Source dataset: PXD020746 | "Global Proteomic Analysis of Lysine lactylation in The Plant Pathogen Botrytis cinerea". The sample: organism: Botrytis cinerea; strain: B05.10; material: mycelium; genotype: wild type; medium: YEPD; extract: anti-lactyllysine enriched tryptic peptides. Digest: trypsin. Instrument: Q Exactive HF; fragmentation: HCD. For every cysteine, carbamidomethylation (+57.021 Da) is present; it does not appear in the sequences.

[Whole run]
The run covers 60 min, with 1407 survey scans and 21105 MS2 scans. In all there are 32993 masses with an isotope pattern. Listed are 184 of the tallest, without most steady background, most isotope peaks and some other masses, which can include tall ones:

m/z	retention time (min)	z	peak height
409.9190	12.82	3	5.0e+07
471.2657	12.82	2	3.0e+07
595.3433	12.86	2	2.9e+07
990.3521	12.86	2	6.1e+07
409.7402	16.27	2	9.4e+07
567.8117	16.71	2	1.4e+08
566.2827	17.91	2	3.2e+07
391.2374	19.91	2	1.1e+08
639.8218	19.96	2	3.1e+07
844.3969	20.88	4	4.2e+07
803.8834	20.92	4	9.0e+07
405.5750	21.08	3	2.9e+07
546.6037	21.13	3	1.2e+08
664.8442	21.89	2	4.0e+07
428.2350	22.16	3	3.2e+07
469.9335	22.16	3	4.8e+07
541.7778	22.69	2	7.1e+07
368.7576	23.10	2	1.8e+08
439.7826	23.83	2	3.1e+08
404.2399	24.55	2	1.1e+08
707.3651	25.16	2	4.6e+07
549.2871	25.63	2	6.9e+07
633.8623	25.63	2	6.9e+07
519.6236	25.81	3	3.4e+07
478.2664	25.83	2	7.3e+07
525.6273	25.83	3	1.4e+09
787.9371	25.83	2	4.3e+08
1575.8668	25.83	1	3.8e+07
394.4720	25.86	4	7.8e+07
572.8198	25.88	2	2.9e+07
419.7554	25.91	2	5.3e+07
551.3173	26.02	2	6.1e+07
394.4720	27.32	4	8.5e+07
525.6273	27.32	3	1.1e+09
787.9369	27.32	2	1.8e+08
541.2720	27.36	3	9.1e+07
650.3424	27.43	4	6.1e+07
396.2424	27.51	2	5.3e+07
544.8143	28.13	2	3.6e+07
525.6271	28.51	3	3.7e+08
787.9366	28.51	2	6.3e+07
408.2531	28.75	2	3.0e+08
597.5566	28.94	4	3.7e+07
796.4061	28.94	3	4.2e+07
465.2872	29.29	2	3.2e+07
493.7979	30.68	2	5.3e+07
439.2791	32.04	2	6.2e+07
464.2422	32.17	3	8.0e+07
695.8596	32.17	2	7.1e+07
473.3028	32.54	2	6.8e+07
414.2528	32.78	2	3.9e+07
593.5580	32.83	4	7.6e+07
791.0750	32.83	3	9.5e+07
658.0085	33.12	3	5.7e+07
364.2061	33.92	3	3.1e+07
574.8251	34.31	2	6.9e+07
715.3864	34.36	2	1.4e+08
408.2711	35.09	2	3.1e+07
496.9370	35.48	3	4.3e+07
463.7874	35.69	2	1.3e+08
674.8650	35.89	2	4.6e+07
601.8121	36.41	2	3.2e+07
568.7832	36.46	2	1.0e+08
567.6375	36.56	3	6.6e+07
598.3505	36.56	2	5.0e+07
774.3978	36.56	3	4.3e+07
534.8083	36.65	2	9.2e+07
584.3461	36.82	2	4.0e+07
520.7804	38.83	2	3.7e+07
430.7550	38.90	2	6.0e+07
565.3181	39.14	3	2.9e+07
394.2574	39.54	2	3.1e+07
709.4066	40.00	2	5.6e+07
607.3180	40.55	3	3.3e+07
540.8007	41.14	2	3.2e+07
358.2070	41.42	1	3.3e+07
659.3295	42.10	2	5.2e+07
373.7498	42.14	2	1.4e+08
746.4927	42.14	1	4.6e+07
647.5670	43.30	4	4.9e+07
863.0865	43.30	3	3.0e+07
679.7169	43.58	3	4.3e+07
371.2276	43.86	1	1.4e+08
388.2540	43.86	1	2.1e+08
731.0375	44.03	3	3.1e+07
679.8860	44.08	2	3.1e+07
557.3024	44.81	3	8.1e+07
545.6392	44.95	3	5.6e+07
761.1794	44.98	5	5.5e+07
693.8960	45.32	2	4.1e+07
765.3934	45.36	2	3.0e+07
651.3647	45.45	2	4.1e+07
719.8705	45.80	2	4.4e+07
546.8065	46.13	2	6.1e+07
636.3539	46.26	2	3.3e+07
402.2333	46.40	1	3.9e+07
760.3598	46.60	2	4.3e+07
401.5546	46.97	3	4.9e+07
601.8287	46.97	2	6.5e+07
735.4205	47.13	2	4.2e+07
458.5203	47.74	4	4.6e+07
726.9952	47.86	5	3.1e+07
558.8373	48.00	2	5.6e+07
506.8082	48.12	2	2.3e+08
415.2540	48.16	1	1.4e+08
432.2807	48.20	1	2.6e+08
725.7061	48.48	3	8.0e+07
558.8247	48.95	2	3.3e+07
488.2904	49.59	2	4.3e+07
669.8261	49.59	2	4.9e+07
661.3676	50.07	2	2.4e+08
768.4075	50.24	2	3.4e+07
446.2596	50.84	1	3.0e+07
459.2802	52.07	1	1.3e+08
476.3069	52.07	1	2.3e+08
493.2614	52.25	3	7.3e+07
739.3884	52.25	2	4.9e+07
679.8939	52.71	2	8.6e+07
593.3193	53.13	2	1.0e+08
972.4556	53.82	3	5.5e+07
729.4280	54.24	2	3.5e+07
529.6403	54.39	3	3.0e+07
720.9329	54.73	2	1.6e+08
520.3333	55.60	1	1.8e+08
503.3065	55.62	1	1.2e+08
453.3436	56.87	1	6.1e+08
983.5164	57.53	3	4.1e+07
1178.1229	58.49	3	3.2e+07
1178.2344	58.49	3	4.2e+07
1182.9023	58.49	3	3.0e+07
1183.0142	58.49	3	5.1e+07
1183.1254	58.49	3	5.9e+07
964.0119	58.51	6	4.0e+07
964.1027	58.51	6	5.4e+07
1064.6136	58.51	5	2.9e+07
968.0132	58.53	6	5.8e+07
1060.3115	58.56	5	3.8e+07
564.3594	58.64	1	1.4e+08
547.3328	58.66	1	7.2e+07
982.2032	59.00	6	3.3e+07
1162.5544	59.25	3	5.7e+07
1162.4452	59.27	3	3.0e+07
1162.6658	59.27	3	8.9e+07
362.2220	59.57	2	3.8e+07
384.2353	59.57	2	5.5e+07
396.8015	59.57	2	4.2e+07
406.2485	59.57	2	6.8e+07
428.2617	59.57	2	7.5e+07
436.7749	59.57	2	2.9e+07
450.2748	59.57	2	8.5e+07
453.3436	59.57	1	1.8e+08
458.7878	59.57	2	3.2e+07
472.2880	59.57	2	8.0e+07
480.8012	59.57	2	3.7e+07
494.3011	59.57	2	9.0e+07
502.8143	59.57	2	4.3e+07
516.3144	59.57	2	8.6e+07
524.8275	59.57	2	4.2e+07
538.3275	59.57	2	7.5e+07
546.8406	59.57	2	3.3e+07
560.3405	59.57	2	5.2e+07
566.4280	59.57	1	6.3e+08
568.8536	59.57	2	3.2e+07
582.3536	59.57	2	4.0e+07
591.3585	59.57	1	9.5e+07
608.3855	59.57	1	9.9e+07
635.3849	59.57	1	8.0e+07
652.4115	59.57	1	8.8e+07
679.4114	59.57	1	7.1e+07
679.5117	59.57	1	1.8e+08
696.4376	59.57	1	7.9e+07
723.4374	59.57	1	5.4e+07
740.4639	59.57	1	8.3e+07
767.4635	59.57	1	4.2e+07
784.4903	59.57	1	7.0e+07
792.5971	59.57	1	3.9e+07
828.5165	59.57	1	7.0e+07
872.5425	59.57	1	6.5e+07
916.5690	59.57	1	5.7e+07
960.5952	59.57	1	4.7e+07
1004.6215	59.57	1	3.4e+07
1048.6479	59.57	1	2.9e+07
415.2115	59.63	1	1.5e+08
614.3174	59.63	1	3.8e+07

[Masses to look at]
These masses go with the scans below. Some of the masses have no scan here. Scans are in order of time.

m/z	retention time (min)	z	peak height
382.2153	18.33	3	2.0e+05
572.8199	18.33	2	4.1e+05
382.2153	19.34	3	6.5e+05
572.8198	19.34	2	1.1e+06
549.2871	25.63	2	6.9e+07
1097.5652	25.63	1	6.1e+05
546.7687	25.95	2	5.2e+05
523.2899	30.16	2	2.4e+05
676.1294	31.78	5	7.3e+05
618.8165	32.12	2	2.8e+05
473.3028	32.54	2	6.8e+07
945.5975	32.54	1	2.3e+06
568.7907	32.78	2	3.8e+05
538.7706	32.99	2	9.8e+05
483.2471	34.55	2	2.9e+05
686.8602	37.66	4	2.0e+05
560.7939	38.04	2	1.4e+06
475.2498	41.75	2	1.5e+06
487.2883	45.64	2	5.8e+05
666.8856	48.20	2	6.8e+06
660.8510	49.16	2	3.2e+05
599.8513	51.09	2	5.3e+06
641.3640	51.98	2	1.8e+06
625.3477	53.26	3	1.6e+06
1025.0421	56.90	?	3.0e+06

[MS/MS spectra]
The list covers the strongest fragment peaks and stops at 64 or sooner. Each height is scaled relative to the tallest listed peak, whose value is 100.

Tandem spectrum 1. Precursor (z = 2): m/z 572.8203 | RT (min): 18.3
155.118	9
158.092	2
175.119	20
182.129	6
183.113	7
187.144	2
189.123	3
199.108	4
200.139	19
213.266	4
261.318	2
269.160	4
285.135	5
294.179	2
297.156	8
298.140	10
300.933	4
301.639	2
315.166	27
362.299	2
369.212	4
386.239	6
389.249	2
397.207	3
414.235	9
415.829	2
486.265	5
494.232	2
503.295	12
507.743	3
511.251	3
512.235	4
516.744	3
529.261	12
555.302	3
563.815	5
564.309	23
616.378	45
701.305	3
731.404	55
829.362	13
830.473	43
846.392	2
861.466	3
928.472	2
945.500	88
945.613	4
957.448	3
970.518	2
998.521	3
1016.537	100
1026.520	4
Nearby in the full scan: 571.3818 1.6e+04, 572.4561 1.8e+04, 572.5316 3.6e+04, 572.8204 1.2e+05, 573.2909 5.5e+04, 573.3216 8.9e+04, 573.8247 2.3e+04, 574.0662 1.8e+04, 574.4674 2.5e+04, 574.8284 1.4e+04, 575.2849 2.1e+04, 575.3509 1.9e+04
Peaks accounted for:
175.12  y1
389.25  y2
503.30  y3
616.38  y4
731.40  y5
830.47  y6
945.50  y7
1016.54  y8
200.14  b2
315.17  b3
414.24  b4
529.26  b5
970.52  b8
158.09  y1-NH3
486.27  y3-NH3
928.47  y7-NH3
998.52  y8-H2O
182.13  b2-H2O
183.11  b2-NH3
297.16  b3-H2O
298.14  b3-NH3
397.21  b4-NH3
199.11  b4-NH3++
511.25  b5-H2O
512.24  b5-NH3
386.24  a4
563.82  p-H2O++
564.31  p-NH3++
What it could be: {"KADVDLNK(+86.04)R": 0.90}

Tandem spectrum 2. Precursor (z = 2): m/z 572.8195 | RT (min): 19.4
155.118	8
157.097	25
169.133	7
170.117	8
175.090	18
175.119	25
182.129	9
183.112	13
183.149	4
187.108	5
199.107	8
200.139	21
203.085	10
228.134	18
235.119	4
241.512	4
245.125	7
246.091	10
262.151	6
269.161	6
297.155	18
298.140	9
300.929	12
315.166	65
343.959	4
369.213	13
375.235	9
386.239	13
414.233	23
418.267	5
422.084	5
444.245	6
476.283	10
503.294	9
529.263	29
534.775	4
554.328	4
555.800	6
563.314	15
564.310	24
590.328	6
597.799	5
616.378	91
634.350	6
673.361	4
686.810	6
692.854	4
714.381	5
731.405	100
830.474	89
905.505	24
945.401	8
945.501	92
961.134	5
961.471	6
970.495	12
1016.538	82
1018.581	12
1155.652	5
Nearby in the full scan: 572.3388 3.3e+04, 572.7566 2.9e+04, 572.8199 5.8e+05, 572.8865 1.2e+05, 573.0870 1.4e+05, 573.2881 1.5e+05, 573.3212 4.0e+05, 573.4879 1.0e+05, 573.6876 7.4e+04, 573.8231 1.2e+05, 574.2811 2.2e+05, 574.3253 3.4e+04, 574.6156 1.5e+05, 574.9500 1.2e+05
Same precursor as scan 1. The peaks in common include scan 1's b5, y1, y3, y4, y5, y6, y7 and y8.
Peaks accounted for:
175.12  y1
503.29  y3
616.38  y4
731.41  y5
830.47  y6
945.50  y7
1016.54  y8
200.14  b2
315.17  b3
414.23  b4
529.26  b5
714.38  y5-NH3
182.13  b2-H2O
183.11  b2-NH3
297.16  b3-H2O
298.14  b3-NH3
199.11  b4-NH3++
386.24  a4
564.31  p-NH3++
228.13  internal LN
What it could be: {"KADVDLNK(+86.04)R": 0.90}

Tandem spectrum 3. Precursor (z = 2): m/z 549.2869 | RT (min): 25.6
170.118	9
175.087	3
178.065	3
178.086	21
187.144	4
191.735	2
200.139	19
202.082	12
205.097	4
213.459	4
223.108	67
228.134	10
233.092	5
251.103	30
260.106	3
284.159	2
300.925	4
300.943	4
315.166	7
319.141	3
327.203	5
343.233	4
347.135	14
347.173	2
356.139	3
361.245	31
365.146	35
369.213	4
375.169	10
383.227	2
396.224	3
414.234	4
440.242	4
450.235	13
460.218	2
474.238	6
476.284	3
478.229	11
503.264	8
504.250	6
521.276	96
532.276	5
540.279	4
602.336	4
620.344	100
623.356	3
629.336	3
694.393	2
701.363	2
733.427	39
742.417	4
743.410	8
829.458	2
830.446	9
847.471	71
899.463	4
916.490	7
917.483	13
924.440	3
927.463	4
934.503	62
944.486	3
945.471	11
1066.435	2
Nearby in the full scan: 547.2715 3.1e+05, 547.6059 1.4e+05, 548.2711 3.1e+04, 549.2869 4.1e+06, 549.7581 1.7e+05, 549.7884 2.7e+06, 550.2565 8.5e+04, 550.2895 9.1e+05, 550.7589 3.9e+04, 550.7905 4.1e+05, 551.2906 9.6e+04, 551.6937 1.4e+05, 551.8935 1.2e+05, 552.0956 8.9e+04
Peaks accounted for:
361.25  y2
521.28  y3
620.34  y4
733.43  y5
847.47  y6
934.50  y7
251.10  b2
365.15  b3
478.23  b4
343.23  y2-H2O
503.26  y3-H2O
504.25  y3-NH3
602.34  y4-H2O
830.45  y6-NH3
916.49  y7-H2O
917.48  y7-NH3
233.09  b2-H2O
347.14  b3-H2O
460.22  b4-H2O
223.11  a2
450.24  a4
540.28  p-H2O++
200.14  internal NL-CO
202.08  internal SN
228.13  internal NL
260.11  internal VC
315.17  internal SNL
327.20  internal NLV
347.17  internal CK(+86.04)-CO
375.17  internal CK(+86.04)
414.23  internal SNLV
474.24  internal VCK(+86.04)
What it could be: {"YSNLVCK(+86.04)K": 0.90}

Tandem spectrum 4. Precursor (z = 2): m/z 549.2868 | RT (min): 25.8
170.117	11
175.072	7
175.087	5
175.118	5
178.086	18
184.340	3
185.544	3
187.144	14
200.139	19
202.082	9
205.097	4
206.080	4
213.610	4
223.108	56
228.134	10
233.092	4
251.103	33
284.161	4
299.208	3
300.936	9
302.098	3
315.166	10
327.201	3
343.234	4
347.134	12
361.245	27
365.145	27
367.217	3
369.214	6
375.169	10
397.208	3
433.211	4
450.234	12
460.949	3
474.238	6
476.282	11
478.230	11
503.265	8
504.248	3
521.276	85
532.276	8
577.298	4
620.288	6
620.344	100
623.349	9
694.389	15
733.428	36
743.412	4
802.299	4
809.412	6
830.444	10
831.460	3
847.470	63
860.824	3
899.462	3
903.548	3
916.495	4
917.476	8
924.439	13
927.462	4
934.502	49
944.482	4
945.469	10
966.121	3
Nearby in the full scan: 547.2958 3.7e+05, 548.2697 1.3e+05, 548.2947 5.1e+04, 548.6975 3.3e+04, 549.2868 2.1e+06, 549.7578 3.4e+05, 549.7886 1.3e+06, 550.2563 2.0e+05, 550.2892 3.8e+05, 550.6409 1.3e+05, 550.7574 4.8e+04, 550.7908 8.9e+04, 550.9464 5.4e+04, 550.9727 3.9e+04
The same precursor as scan 3 and at about the same time. Shared peaks include scan 3's b3, b4, y2, y3, y4, y5, y6 and y7.
Peaks accounted for:
361.25  y2
521.28  y3
620.34  y4
733.43  y5
367.22  y5++
847.47  y6
934.50  y7
251.10  b2
365.15  b3
478.23  b4
577.30  b5
343.23  y2-H2O
503.27  y3-H2O
504.25  y3-NH3
830.44  y6-NH3
916.50  y7-H2O
917.48  y7-NH3
233.09  b2-H2O
347.13  b3-H2O
223.11  a2
450.23  a4
200.14  internal NL-CO
202.08  internal SN
228.13  internal NL
315.17  internal SNL
327.20  internal NLV
375.17  internal CK(+86.04)
474.24  internal VCK(+86.04)
What it could be: {"YSNLVCK(+86.04)K": 0.85}

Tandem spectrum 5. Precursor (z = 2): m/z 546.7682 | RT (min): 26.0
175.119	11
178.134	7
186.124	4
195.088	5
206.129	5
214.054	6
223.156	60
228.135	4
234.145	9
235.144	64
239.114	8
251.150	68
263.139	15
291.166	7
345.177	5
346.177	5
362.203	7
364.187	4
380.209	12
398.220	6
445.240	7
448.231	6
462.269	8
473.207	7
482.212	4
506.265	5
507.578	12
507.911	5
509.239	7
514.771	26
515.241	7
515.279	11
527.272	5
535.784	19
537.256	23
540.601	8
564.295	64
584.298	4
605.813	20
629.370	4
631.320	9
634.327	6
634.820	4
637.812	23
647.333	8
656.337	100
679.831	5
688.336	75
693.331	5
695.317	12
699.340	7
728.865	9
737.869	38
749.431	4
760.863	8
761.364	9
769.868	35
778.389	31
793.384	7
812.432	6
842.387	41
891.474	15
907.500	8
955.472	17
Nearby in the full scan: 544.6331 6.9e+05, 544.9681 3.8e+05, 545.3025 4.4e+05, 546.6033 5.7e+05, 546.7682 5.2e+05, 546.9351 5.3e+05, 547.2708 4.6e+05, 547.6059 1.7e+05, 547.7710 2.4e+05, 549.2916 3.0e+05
Peaks accounted for:
234.15  y2
362.20  y3
509.24  y4
695.32  y5
842.39  y6
955.47  y7
251.15  b2
398.22  b3
584.30  b4
345.18  y3-NH3
445.24  y4-CH4SO
631.32  y5-CH4SO
778.39  y6-CH4SO
891.47  y7-CH4SO
380.21  b3-H2O
223.16  a2
514.77  p-CH4SO++
What it could be: {"HLFWM(+15.99)QSK": 0.99}

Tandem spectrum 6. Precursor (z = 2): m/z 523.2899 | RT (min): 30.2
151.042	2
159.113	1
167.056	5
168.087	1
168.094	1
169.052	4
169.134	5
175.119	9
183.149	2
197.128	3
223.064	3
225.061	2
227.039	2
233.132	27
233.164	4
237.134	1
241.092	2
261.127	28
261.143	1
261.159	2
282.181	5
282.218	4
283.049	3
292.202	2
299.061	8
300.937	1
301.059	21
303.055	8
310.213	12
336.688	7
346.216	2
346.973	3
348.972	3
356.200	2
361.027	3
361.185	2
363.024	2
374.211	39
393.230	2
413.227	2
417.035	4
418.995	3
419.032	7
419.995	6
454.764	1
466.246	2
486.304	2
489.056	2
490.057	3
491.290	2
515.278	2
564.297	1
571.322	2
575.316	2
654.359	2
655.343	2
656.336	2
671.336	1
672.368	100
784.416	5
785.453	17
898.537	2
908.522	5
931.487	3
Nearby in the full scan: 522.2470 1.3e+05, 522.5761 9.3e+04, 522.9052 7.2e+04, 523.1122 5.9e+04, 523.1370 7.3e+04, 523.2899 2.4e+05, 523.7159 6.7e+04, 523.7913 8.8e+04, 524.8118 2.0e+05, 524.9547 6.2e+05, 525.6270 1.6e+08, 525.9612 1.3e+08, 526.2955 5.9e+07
Peaks accounted for:
175.12  y1
361.19  y3
575.32  y4
672.37  y5
336.69  y5++
785.45  y6
393.23  y6++
898.54  y7
261.13  b2
374.21  b3
654.36  y5-H2O
655.34  y5-NH3
197.13  b2-CH4SO
310.21  b3-CH4SO
356.20  b3-H2O
233.13  a2
346.22  a3
491.29  p-CH4SO++
What it could be: {"M(+15.99)LIPK(+86.04)ADR": 0.90}

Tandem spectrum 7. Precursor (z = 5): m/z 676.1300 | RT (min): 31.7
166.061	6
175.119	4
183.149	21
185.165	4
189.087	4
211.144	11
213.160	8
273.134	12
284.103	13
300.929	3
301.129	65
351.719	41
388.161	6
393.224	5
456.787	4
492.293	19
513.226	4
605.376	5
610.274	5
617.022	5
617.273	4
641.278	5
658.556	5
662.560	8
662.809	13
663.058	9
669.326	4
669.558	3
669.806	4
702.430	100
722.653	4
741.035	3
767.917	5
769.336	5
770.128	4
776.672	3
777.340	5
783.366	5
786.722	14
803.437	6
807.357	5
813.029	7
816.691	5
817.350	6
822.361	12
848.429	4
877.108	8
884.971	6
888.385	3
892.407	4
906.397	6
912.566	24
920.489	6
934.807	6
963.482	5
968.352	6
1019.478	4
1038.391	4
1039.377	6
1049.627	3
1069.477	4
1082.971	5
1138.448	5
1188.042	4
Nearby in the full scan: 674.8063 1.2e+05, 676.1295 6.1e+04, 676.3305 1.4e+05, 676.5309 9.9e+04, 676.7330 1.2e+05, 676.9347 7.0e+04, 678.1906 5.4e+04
Peaks accounted for:
175.12  y1
393.22  y3
492.29  y4
605.38  y5
702.43  y6
351.72  y6++
912.57  y8
456.79  y8++
1049.63  y9
767.92  y13++
803.44  y14++
884.97  y15++
920.49  y16++
741.04  y19+++
786.72  y20+++
877.11  y23+++
963.48  y26+++
301.13  b2
388.16  b3
906.40  b9
1019.48  b10
769.34  b14++
513.23  b14+++
1082.97  b20++
776.67  b21+++
822.36  b22+++
892.41  b24+++
817.35  b8-H2O
888.39  b9-H2O
273.13  a2
183.15  internal PL-CO
185.17  internal IV-CO
189.09  internal ST
211.14  internal PL
213.16  internal IV
What it could be: {"YHSTSTASAIHDEHAYAAHNYHPLPIVFAR": 0.99}

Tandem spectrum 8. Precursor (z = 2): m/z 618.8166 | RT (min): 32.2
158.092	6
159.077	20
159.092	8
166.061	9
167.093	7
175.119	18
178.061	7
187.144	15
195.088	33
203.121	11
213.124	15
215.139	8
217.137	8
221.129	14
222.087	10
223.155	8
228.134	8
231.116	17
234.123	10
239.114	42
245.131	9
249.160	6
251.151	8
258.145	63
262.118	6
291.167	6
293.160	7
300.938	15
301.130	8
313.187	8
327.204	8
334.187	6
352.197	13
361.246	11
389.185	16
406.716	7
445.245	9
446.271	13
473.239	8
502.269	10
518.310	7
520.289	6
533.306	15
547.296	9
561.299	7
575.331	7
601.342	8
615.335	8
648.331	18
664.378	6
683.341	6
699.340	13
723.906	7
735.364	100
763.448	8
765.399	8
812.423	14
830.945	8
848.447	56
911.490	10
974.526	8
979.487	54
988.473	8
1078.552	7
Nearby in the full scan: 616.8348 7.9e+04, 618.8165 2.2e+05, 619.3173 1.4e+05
Peaks accounted for:
175.12  y1
446.27  y4
561.30  y5
648.33  y6
735.36  y7
848.45  y8
979.49  y9
1078.55  y10
159.08  b2
258.15  b3
389.19  b4
502.27  b5
158.09  y1-NH3
203.12  internal VM-CO
217.14  internal ML-CO
231.12  internal VM
245.13  internal ML
What it could be: {"SAVMLSSDVTAR": 0.99}

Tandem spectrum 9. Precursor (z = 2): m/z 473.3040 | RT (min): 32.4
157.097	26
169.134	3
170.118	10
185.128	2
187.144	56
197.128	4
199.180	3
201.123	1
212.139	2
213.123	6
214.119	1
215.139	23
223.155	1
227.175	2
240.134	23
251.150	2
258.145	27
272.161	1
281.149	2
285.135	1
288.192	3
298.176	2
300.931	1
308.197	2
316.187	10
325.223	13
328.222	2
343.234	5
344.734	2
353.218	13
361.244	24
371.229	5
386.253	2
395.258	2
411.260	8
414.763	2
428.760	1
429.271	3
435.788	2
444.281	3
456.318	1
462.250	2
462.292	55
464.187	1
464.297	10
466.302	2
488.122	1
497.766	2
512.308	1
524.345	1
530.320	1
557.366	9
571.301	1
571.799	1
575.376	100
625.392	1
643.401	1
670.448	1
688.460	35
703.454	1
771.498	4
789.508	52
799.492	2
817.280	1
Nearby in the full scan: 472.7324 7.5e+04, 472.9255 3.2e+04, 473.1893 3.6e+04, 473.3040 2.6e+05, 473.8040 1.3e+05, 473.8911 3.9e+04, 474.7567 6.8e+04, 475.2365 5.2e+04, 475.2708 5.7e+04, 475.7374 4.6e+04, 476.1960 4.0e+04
Peaks accounted for:
361.24  y2
462.29  y3
575.38  y4
288.19  y4++
688.46  y5
344.73  y5++
789.51  y6
395.26  y6++
157.10  b2
258.15  b3
371.23  b4
799.49  b7
343.23  y2-H2O
444.28  y3-H2O
557.37  y4-H2O
670.45  y5-H2O
771.50  y6-H2O
386.25  y6-H2O++
435.79  y7-H2O++
240.13  b3-H2O
353.22  b4-H2O
466.30  b5-H2O
464.30  p-H2O++
187.14  internal TL-CO
197.13  internal TL-H2O
199.18  internal LI-CO
201.12  internal VT
215.14  internal TL
227.18  internal LI
298.18  internal TK(+86.04)-H2O
316.19  internal TK(+86.04)
328.22  internal TLI
411.26  internal ITK(+86.04)-H2O
429.27  internal ITK(+86.04)
What it could be: {"GVTLITK(+86.04)K": 0.90}

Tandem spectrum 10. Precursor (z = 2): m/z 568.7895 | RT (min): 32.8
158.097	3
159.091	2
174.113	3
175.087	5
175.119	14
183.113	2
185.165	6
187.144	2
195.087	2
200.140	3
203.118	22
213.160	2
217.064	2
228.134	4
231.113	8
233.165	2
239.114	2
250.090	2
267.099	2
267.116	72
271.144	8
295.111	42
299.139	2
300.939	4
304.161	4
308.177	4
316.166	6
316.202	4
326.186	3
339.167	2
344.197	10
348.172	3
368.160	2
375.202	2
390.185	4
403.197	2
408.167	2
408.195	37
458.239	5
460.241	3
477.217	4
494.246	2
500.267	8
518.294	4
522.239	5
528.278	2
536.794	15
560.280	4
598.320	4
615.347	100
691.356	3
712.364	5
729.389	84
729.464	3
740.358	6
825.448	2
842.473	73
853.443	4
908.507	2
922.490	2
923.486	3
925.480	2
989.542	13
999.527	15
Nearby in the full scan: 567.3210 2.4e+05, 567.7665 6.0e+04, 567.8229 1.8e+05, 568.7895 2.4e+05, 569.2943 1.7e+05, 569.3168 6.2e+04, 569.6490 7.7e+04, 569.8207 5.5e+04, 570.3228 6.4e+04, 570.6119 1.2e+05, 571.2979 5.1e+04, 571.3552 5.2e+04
Peaks accounted for:
175.12  y1
304.16  y2
518.29  y3
615.35  y4
308.18  y4++
729.39  y5
842.47  y6
989.54  y7
295.11  b2
408.20  b3
522.24  b4
598.32  y4-NH3
712.36  y5-NH3
825.45  y6-NH3
231.11  b2-CH4SO
344.20  b3-CH4SO
390.19  b3-H2O
458.24  b4-CH4SO
267.12  a2
494.25  a4
536.79  p-CH4SO++
560.28  p-NH3++
200.14  internal LN-CO
228.13  internal LN
375.20  internal FLN
What it could be: {"M(+15.99)FLNPK(+86.04)ER": 0.90}

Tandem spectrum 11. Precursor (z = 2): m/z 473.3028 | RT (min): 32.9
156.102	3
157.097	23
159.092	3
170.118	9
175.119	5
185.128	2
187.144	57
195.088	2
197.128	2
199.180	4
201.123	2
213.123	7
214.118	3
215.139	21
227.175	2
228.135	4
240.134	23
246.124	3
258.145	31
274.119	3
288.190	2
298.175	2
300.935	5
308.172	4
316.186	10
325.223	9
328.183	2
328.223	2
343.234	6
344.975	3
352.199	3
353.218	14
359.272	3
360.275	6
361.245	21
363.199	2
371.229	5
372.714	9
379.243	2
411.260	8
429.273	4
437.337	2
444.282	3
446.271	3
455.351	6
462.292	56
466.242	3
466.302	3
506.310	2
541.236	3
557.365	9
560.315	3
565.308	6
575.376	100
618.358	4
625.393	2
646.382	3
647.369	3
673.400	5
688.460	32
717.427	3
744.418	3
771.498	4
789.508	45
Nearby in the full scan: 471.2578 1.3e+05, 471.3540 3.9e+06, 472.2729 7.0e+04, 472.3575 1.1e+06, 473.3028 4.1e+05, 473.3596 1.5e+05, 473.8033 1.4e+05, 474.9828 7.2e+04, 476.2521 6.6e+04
Same precursor as scan 9 and at about the same time. Recurring here: that scan's b3, b4, y2, y3, y4, y4++, y5 and y6.
Peaks accounted for:
361.25  y2
462.29  y3
575.38  y4
288.19  y4++
688.46  y5
789.51  y6
157.10  b2
258.15  b3
371.23  b4
343.23  y2-H2O
444.28  y3-H2O
557.37  y4-H2O
771.50  y6-H2O
240.13  b3-H2O
353.22  b4-H2O
466.30  b5-H2O
187.14  internal TL-CO
197.13  internal TL-H2O
199.18  internal LI-CO
201.12  internal VT
215.14  internal TL
227.18  internal LI
298.18  internal TK(+86.04)-H2O
316.19  internal TK(+86.04)
328.22  internal TLI
411.26  internal ITK(+86.04)-H2O
429.27  internal ITK(+86.04)
What it could be: {"GVTLITK(+86.04)K": 0.85, "GVTLITKK(+86.04)": 0.05}

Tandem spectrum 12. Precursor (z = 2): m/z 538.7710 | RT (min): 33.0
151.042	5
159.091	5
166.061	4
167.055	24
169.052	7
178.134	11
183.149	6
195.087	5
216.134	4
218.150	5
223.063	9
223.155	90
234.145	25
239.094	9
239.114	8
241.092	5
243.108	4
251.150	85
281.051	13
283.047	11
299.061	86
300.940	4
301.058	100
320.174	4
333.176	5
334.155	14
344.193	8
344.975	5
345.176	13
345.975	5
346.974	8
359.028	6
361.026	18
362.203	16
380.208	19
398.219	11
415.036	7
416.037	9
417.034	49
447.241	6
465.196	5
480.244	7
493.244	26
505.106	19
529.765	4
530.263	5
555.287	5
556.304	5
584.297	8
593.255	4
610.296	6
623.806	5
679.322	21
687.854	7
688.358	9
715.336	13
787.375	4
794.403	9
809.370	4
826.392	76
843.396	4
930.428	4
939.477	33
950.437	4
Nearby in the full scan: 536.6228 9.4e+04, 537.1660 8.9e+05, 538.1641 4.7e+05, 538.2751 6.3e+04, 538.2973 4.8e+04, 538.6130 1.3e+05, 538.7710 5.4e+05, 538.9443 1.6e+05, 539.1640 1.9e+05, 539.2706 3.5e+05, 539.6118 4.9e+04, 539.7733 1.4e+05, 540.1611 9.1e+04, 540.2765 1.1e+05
Against scan 5, this peptide measures about 15.99 Da lighter. Shared peaks include that scan's b2, b3, b4, y2 and y3. Moved by the same mass: that scan's y4 to 493.24, y5 to 679.32, y6 to 826.39, y7 to 939.48.
Peaks accounted for:
234.15  y2
362.20  y3
493.24  y4
679.32  y5
826.39  y6
939.48  y7
251.15  b2
398.22  b3
584.30  b4
715.34  b5
843.40  b6
930.43  b7
216.13  y2-H2O
344.19  y3-H2O
345.18  y3-NH3
809.37  y6-NH3
380.21  b3-H2O
223.16  a2
556.30  a4
529.77  p-H2O++
334.16  internal FW
447.24  internal LFW
465.20  internal FWM
593.26  internal FWMQ
159.09  imm W
530.26  p-H2O++ isotope
What it could be: {"HLFWMQSK": 0.99}

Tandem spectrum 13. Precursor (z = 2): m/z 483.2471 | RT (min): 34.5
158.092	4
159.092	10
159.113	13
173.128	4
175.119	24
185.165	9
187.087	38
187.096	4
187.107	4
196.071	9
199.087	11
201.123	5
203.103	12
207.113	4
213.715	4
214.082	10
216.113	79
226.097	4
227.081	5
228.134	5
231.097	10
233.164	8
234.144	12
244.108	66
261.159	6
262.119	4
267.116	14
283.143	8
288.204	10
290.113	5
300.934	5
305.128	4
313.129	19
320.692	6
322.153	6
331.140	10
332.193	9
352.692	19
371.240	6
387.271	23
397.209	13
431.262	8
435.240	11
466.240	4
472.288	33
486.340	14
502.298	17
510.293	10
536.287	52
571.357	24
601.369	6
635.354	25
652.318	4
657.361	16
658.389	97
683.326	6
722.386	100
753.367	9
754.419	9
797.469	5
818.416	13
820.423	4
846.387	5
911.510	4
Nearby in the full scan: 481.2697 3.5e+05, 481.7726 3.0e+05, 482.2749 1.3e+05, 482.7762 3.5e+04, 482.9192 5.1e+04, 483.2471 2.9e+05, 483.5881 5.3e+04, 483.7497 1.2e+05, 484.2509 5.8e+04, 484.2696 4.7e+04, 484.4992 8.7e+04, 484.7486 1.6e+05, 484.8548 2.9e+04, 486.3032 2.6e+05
Peaks accounted for:
175.12  y1
322.15  y2
435.24  y3
536.29  y4
635.35  y5
722.39  y6
244.11  b2
331.14  b3
158.09  y1-NH3
305.13  y2-NH3
371.24  y3-CH4SO
472.29  y4-CH4SO
571.36  y5-CH4SO
658.39  y6-CH4SO
352.69  y6-H2O++
226.10  b2-H2O
313.13  b3-H2O
216.11  a2
159.11  internal SV-CO
173.13  internal VT-CO
187.11  internal SV
201.12  internal VT
159.09  imm W
What it could be: {"GWSVTIM(+15.99)R": 0.99}

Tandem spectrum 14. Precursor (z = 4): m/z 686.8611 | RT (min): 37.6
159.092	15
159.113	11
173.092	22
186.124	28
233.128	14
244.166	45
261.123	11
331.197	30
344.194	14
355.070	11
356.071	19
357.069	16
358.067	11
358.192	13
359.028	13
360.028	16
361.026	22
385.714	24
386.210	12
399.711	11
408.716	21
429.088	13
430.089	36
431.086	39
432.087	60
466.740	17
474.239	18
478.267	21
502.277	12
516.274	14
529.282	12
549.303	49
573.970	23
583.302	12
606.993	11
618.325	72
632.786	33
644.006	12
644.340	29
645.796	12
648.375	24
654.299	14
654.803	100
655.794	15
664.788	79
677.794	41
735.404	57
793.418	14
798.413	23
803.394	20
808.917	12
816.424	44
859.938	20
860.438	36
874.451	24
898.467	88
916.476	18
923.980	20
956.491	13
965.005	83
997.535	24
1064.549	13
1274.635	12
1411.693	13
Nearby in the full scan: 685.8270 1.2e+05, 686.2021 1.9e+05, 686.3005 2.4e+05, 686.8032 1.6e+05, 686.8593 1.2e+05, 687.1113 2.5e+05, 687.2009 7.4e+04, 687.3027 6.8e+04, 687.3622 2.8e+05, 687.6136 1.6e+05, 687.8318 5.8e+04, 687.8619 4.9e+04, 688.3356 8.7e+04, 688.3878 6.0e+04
Peaks accounted for:
244.17  y2
331.20  y3
478.27  y4
549.30  y5
648.38  y6
735.40  y7
898.47  y8
997.54  y9
1274.64  y11
1411.69  y12
803.39  y14++
859.94  y15++
916.48  y16++
965.01  y17++
173.09  b2
618.33  b6
358.19  b7++
816.42  b8
408.72  b8++
874.45  b16++
583.30  b16+++
923.98  b17++
956.49  y17-NH3++
798.41  b8-H2O
399.71  b8-H2O++
186.12  internal GK
233.13  internal PY-CO
261.12  internal PY
860.44  y15++ isotope
What it could be: {"ATGKPYPTPLLGHHNYVYSVAFSPK": 0.99}

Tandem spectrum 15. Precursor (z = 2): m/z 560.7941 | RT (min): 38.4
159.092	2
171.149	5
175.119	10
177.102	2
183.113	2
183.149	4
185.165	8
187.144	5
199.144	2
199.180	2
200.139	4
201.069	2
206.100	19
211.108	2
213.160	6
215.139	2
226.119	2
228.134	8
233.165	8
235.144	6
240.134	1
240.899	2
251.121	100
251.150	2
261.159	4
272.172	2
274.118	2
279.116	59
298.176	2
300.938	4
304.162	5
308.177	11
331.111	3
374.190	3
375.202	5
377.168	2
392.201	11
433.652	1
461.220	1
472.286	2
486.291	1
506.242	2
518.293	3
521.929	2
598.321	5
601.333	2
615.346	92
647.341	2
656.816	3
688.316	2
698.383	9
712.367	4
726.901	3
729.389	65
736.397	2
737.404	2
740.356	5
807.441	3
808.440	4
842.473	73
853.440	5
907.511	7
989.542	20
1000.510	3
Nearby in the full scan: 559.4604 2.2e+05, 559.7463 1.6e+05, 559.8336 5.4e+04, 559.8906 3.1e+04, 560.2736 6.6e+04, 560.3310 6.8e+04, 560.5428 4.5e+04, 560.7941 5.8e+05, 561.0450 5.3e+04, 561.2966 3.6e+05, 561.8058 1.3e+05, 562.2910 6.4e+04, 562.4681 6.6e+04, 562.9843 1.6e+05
Relative to scan 10, the neutral mass is about 15.99 Da lighter. Shared peaks include scan 10's y1, y2, y3, y4, y4++, y5, y6 and y7. Shifted by that mass: that scan's b2 to 279.12, b3 to 392.20, b4 to 506.24.
Peaks accounted for:
175.12  y1
304.16  y2
518.29  y3
615.35  y4
308.18  y4++
729.39  y5
842.47  y6
989.54  y7
279.12  b2
392.20  b3
506.24  b4
598.32  y4-NH3
712.37  y5-NH3
374.19  b3-H2O
251.12  a2
200.14  internal LN-CO
228.13  internal LN
233.17  internal FL-CO
261.16  internal FL
375.20  internal FLN
What it could be: {"MFLNPK(+86.04)ER": 0.90}

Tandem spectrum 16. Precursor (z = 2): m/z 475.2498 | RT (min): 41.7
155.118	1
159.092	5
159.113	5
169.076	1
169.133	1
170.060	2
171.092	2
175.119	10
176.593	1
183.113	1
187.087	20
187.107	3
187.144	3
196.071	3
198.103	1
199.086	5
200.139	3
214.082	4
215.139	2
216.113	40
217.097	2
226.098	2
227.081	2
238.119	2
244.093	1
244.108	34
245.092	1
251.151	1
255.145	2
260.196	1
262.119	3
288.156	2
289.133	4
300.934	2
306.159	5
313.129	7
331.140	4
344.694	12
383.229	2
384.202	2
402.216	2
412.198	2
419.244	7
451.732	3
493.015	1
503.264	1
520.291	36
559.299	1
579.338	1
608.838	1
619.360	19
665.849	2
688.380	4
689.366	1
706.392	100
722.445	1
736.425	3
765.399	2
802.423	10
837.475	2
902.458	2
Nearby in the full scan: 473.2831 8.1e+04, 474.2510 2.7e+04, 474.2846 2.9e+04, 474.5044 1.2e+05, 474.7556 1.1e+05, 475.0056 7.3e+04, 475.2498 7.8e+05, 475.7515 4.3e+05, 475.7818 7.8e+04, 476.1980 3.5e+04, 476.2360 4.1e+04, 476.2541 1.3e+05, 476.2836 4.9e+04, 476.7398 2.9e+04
Against scan 13, the neutral mass is about 15.99 Da lighter. The peaks in common include that scan's b2, b3 and y1. Shifted by that mass: that scan's y2 to 306.16, y3 to 419.24, y4 to 520.29, y5 to 619.36, y6 to 706.39.
Peaks accounted for:
175.12  y1
306.16  y2
419.24  y3
520.29  y4
619.36  y5
706.39  y6
244.11  b2
331.14  b3
289.13  y2-NH3
402.22  y3-NH3
503.26  y4-NH3
688.38  y6-H2O
689.37  y6-NH3
344.69  y6-H2O++
226.10  b2-H2O
313.13  b3-H2O
412.20  b4-H2O
216.11  a2
159.11  internal SV-CO
187.11  internal SV
187.14  internal TI-CO
215.14  internal TI
288.16  internal SVT
159.09  imm W
What it could be: {"GWSVTIMR": 0.99}

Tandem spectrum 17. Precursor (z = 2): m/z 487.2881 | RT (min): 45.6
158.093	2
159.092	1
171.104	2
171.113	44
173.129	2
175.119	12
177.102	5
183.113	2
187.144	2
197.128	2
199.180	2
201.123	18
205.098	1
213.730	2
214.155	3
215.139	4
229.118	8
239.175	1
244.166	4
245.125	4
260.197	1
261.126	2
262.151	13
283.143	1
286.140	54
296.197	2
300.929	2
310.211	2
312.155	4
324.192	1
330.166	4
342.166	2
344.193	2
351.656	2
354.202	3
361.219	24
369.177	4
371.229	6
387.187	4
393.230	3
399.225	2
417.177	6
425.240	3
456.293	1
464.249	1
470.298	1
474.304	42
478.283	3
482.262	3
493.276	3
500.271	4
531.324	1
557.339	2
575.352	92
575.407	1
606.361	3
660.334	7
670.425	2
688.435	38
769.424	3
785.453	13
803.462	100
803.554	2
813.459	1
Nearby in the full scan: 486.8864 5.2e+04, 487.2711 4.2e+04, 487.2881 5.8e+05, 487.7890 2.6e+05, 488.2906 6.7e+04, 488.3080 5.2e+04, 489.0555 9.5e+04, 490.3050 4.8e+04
Peaks accounted for:
175.12  y1
262.15  y2
361.22  y3
474.30  y4
575.35  y5
688.44  y6
803.46  y7
171.11  b2
286.14  b3
399.23  b4
500.27  b5
158.09  y1-NH3
245.13  y2-NH3
344.19  y3-NH3
456.29  y4-H2O
557.34  y5-H2O
670.43  y6-H2O
785.45  y7-H2O
393.23  y7-H2O++
482.26  b5-H2O
371.23  a4
478.28  p-H2O++
187.14  internal LT-CO
197.13  internal LT-H2O
201.12  internal LD-CO
215.14  internal LT
229.12  internal LD
312.16  internal DLT-H2O
330.17  internal DLT
What it could be: {"GLDLTLVSR": 0.99}

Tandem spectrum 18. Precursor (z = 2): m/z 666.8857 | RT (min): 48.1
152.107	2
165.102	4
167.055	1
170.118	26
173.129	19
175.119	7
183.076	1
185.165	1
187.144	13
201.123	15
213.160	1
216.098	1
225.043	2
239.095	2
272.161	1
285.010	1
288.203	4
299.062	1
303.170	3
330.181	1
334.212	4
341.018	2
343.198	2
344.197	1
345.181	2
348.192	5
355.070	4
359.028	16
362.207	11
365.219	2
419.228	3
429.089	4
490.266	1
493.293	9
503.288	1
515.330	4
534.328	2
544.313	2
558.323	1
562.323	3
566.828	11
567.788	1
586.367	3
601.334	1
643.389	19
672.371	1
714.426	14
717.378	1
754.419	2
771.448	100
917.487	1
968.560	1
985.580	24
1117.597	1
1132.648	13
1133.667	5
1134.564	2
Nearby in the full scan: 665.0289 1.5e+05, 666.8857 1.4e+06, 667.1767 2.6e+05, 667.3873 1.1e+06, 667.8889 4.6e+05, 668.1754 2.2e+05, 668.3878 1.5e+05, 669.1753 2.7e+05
Peaks accounted for:
175.12  y1
288.20  y2
515.33  y4
586.37  y5
643.39  y6
714.43  y7
771.45  y8
985.58  y9
493.29  y9++
1132.65  y10
566.83  y10++
201.12  b2
348.19  b3
562.32  b4
754.42  y8-NH3
968.56  y9-NH3
330.18  b3-H2O
544.31  b4-H2O
601.33  b5-H2O
672.37  b6-H2O
173.13  a2
534.33  a4
272.16  internal K(+86.04)G
334.21  internal FK(+86.04)-CO
343.20  internal K(+86.04)GA
362.21  internal FK(+86.04)
419.23  internal FK(+86.04)G
490.27  internal FK(+86.04)GA
What it could be: {"SLFK(+86.04)GAGANILR": 0.90}

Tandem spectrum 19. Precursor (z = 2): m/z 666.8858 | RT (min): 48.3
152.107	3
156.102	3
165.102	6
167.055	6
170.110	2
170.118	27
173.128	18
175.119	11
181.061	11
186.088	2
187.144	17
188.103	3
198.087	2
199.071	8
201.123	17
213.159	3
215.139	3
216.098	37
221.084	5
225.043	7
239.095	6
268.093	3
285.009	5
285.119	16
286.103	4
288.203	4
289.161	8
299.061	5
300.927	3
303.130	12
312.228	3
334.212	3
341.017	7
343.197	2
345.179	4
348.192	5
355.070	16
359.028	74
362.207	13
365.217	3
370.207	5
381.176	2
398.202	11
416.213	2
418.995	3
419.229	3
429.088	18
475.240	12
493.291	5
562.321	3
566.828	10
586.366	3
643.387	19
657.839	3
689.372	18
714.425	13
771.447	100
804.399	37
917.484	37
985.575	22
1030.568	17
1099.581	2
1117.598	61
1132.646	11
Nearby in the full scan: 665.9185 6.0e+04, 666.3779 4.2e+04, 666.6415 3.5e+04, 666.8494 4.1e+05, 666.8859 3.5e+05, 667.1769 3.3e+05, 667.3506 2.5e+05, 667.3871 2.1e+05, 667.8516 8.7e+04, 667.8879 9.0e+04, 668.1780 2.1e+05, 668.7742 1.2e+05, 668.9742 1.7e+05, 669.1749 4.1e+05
The same precursor as scan 18 and at about the same time. Shared peaks include scan 18's y5, y6, y7, y8, y9, y9++, y10 and y10++.
Peaks accounted for:
175.12  y1
288.20  y2
586.37  y5
643.39  y6
714.43  y7
771.45  y8
985.58  y9
493.29  y9++
1132.65  y10
566.83  y10++
201.12  b2
348.19  b3
562.32  b4
173.13  a2
186.09  internal GAG
343.20  internal K(+86.04)GA
419.23  internal FK(+86.04)G
What it could be: {"SLFK(+86.04)GAGANILR": 0.90}

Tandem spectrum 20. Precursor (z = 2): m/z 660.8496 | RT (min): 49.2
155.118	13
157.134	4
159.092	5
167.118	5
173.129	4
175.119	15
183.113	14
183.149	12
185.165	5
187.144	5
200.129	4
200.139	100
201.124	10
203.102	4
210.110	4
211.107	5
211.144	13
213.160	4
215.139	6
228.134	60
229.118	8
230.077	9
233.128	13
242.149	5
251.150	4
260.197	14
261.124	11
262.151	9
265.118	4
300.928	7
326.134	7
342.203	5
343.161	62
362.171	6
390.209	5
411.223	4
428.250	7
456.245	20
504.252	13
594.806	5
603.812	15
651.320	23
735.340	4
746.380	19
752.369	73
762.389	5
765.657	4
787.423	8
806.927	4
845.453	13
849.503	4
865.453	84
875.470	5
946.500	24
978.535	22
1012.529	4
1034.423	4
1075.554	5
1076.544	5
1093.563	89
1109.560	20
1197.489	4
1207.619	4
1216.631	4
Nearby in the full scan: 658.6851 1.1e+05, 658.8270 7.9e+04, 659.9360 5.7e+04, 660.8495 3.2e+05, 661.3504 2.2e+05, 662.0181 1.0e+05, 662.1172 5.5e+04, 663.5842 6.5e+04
Peaks accounted for:
175.12  y1
262.15  y2
390.21  y3
504.25  y4
651.32  y5
752.37  y6
865.45  y7
978.54  y8
1093.56  y9
228.13  b2
343.16  b3
456.25  b4
735.34  y6-NH3
1075.55  y9-H2O
1076.54  y9-NH3
211.11  b2-NH3
326.13  b3-NH3
200.14  a2
428.25  a4
187.14  internal LT-CO
201.12  internal ID-CO
215.14  internal LT
229.12  internal ID
342.20  internal IDI
What it could be: {"NIDILTFNQSR": 0.99}

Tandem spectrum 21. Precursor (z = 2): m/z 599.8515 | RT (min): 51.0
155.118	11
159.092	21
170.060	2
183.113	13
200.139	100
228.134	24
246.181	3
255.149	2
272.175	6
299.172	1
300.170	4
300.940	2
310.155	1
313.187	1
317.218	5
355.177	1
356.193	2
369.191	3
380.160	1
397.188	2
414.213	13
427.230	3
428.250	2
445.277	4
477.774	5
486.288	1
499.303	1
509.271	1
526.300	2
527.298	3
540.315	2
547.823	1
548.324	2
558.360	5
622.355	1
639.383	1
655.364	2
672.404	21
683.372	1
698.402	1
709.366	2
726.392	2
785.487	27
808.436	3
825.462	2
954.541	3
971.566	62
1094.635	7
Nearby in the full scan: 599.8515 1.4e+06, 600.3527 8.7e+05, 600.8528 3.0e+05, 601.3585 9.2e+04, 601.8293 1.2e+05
Peaks accounted for:
246.18  y2
317.22  y3
445.28  y4
558.36  y5
672.40  y6
785.49  y7
971.57  y8
486.29  y8++
228.13  b2
414.21  b3
527.30  b4
428.25  y4-NH3
954.54  y8-NH3
477.77  y8-NH3++
397.19  b3-NH3
200.14  a2
499.30  a4
272.18  internal IW-CO
299.17  internal QAV
300.17  internal IW
313.19  internal LQA
356.19  internal NLQ
427.23  internal NLQA
159.09  imm W
What it could be: {"NIWLNLQAVK": 0.99}

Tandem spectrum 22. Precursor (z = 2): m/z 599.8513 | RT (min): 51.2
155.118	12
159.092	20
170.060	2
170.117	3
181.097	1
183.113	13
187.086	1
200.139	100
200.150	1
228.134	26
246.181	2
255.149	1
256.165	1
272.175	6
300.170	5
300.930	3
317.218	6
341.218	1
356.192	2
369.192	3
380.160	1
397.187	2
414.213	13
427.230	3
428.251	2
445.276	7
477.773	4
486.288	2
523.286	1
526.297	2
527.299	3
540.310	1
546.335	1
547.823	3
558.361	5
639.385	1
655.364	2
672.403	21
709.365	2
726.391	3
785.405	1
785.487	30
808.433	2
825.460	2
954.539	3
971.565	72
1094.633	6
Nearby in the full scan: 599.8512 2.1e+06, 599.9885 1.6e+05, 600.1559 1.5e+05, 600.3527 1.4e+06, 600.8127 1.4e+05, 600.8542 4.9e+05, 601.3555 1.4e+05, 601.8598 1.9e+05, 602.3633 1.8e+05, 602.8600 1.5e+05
Same precursor as scan 21 and at about the same time. Recurring here: scan 21's y2, y3, y4, y5, y6, y7, y8 and y8++.
Peaks accounted for:
246.18  y2
317.22  y3
445.28  y4
558.36  y5
672.40  y6
785.49  y7
971.57  y8
486.29  y8++
228.13  b2
414.21  b3
527.30  b4
428.25  y4-NH3
954.54  y8-NH3
477.77  y8-NH3++
397.19  b3-NH3
200.14  a2
272.18  internal IW-CO
300.17  internal IW
341.22  internal LNL
356.19  internal NLQ
427.23  internal NLQA
159.09  imm W
What it could be: {"NIWLNLQAVK": 0.99}

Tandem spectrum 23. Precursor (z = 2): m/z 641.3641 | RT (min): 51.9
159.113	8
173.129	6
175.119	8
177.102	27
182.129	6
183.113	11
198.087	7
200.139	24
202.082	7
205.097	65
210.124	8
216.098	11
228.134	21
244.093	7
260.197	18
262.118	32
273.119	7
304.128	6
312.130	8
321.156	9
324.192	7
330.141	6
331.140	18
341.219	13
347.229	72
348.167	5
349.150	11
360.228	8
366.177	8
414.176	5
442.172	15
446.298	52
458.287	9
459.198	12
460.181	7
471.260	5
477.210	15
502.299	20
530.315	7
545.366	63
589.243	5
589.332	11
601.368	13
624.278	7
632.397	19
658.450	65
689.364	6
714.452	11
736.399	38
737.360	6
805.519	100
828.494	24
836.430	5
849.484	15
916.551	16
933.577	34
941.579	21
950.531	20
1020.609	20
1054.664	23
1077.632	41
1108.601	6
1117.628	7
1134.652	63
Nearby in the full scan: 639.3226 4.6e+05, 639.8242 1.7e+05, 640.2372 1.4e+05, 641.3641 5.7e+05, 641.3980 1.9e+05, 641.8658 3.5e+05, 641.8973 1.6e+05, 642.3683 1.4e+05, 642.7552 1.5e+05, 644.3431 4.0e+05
Peaks accounted for:
260.20  y2
347.23  y3
446.30  y4
545.37  y5
658.45  y6
805.52  y7
933.58  y8
1020.61  y9
1077.63  y10
1134.65  y11
205.10  b2
262.12  b3
349.15  b4
477.21  b5
624.28  b6
737.36  b7
836.43  b8
916.55  y8-NH3
458.29  y8-H2O++
502.30  y9-NH3++
530.32  y10-H2O++
1117.63  y11-NH3
331.14  b4-H2O
459.20  b5-H2O
460.18  b5-NH3
177.10  a2
321.16  a4
198.09  internal SQ-H2O
202.08  internal GGS
216.10  internal SQ
273.12  internal GSQ
330.14  internal GGSQ
360.23  internal FIV
What it could be: {"FGGSQFIVVSLK": 0.99}

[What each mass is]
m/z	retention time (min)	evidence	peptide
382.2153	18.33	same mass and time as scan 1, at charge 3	KADVDLNK(+86.04)R
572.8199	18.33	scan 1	KADVDLNK(+86.04)R
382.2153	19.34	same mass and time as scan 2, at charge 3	KADVDLNK(+86.04)R
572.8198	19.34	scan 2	KADVDLNK(+86.04)R
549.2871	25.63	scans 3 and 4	YSNLVCK(+86.04)K
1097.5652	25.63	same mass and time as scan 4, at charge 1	YSNLVCK(+86.04)K
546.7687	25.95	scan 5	HLFWM(+15.99)QSK
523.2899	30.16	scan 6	M(+15.99)LIPK(+86.04)ADR
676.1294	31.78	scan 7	YHSTSTASAIHDEHAYAAHNYHPLPIVFAR
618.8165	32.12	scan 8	SAVMLSSDVTAR
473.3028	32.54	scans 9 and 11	GVTLITK(+86.04)K
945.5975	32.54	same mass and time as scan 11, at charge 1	GVTLITK(+86.04)K (site uncertain)
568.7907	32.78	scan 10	M(+15.99)FLNPK(+86.04)ER
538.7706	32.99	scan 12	HLFWMQSK
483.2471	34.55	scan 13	GWSVTIM(+15.99)R
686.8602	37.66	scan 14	ATGKPYPTPLLGHHNYVYSVAFSPK
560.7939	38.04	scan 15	MFLNPK(+86.04)ER
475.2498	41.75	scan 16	GWSVTIMR
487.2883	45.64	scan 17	GLDLTLVSR
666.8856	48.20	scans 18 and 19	SLFK(+86.04)GAGANILR
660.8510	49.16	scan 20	NIDILTFNQSR
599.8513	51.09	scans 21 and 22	NIWLNLQAVK
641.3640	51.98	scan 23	FGGSQFIVVSLK
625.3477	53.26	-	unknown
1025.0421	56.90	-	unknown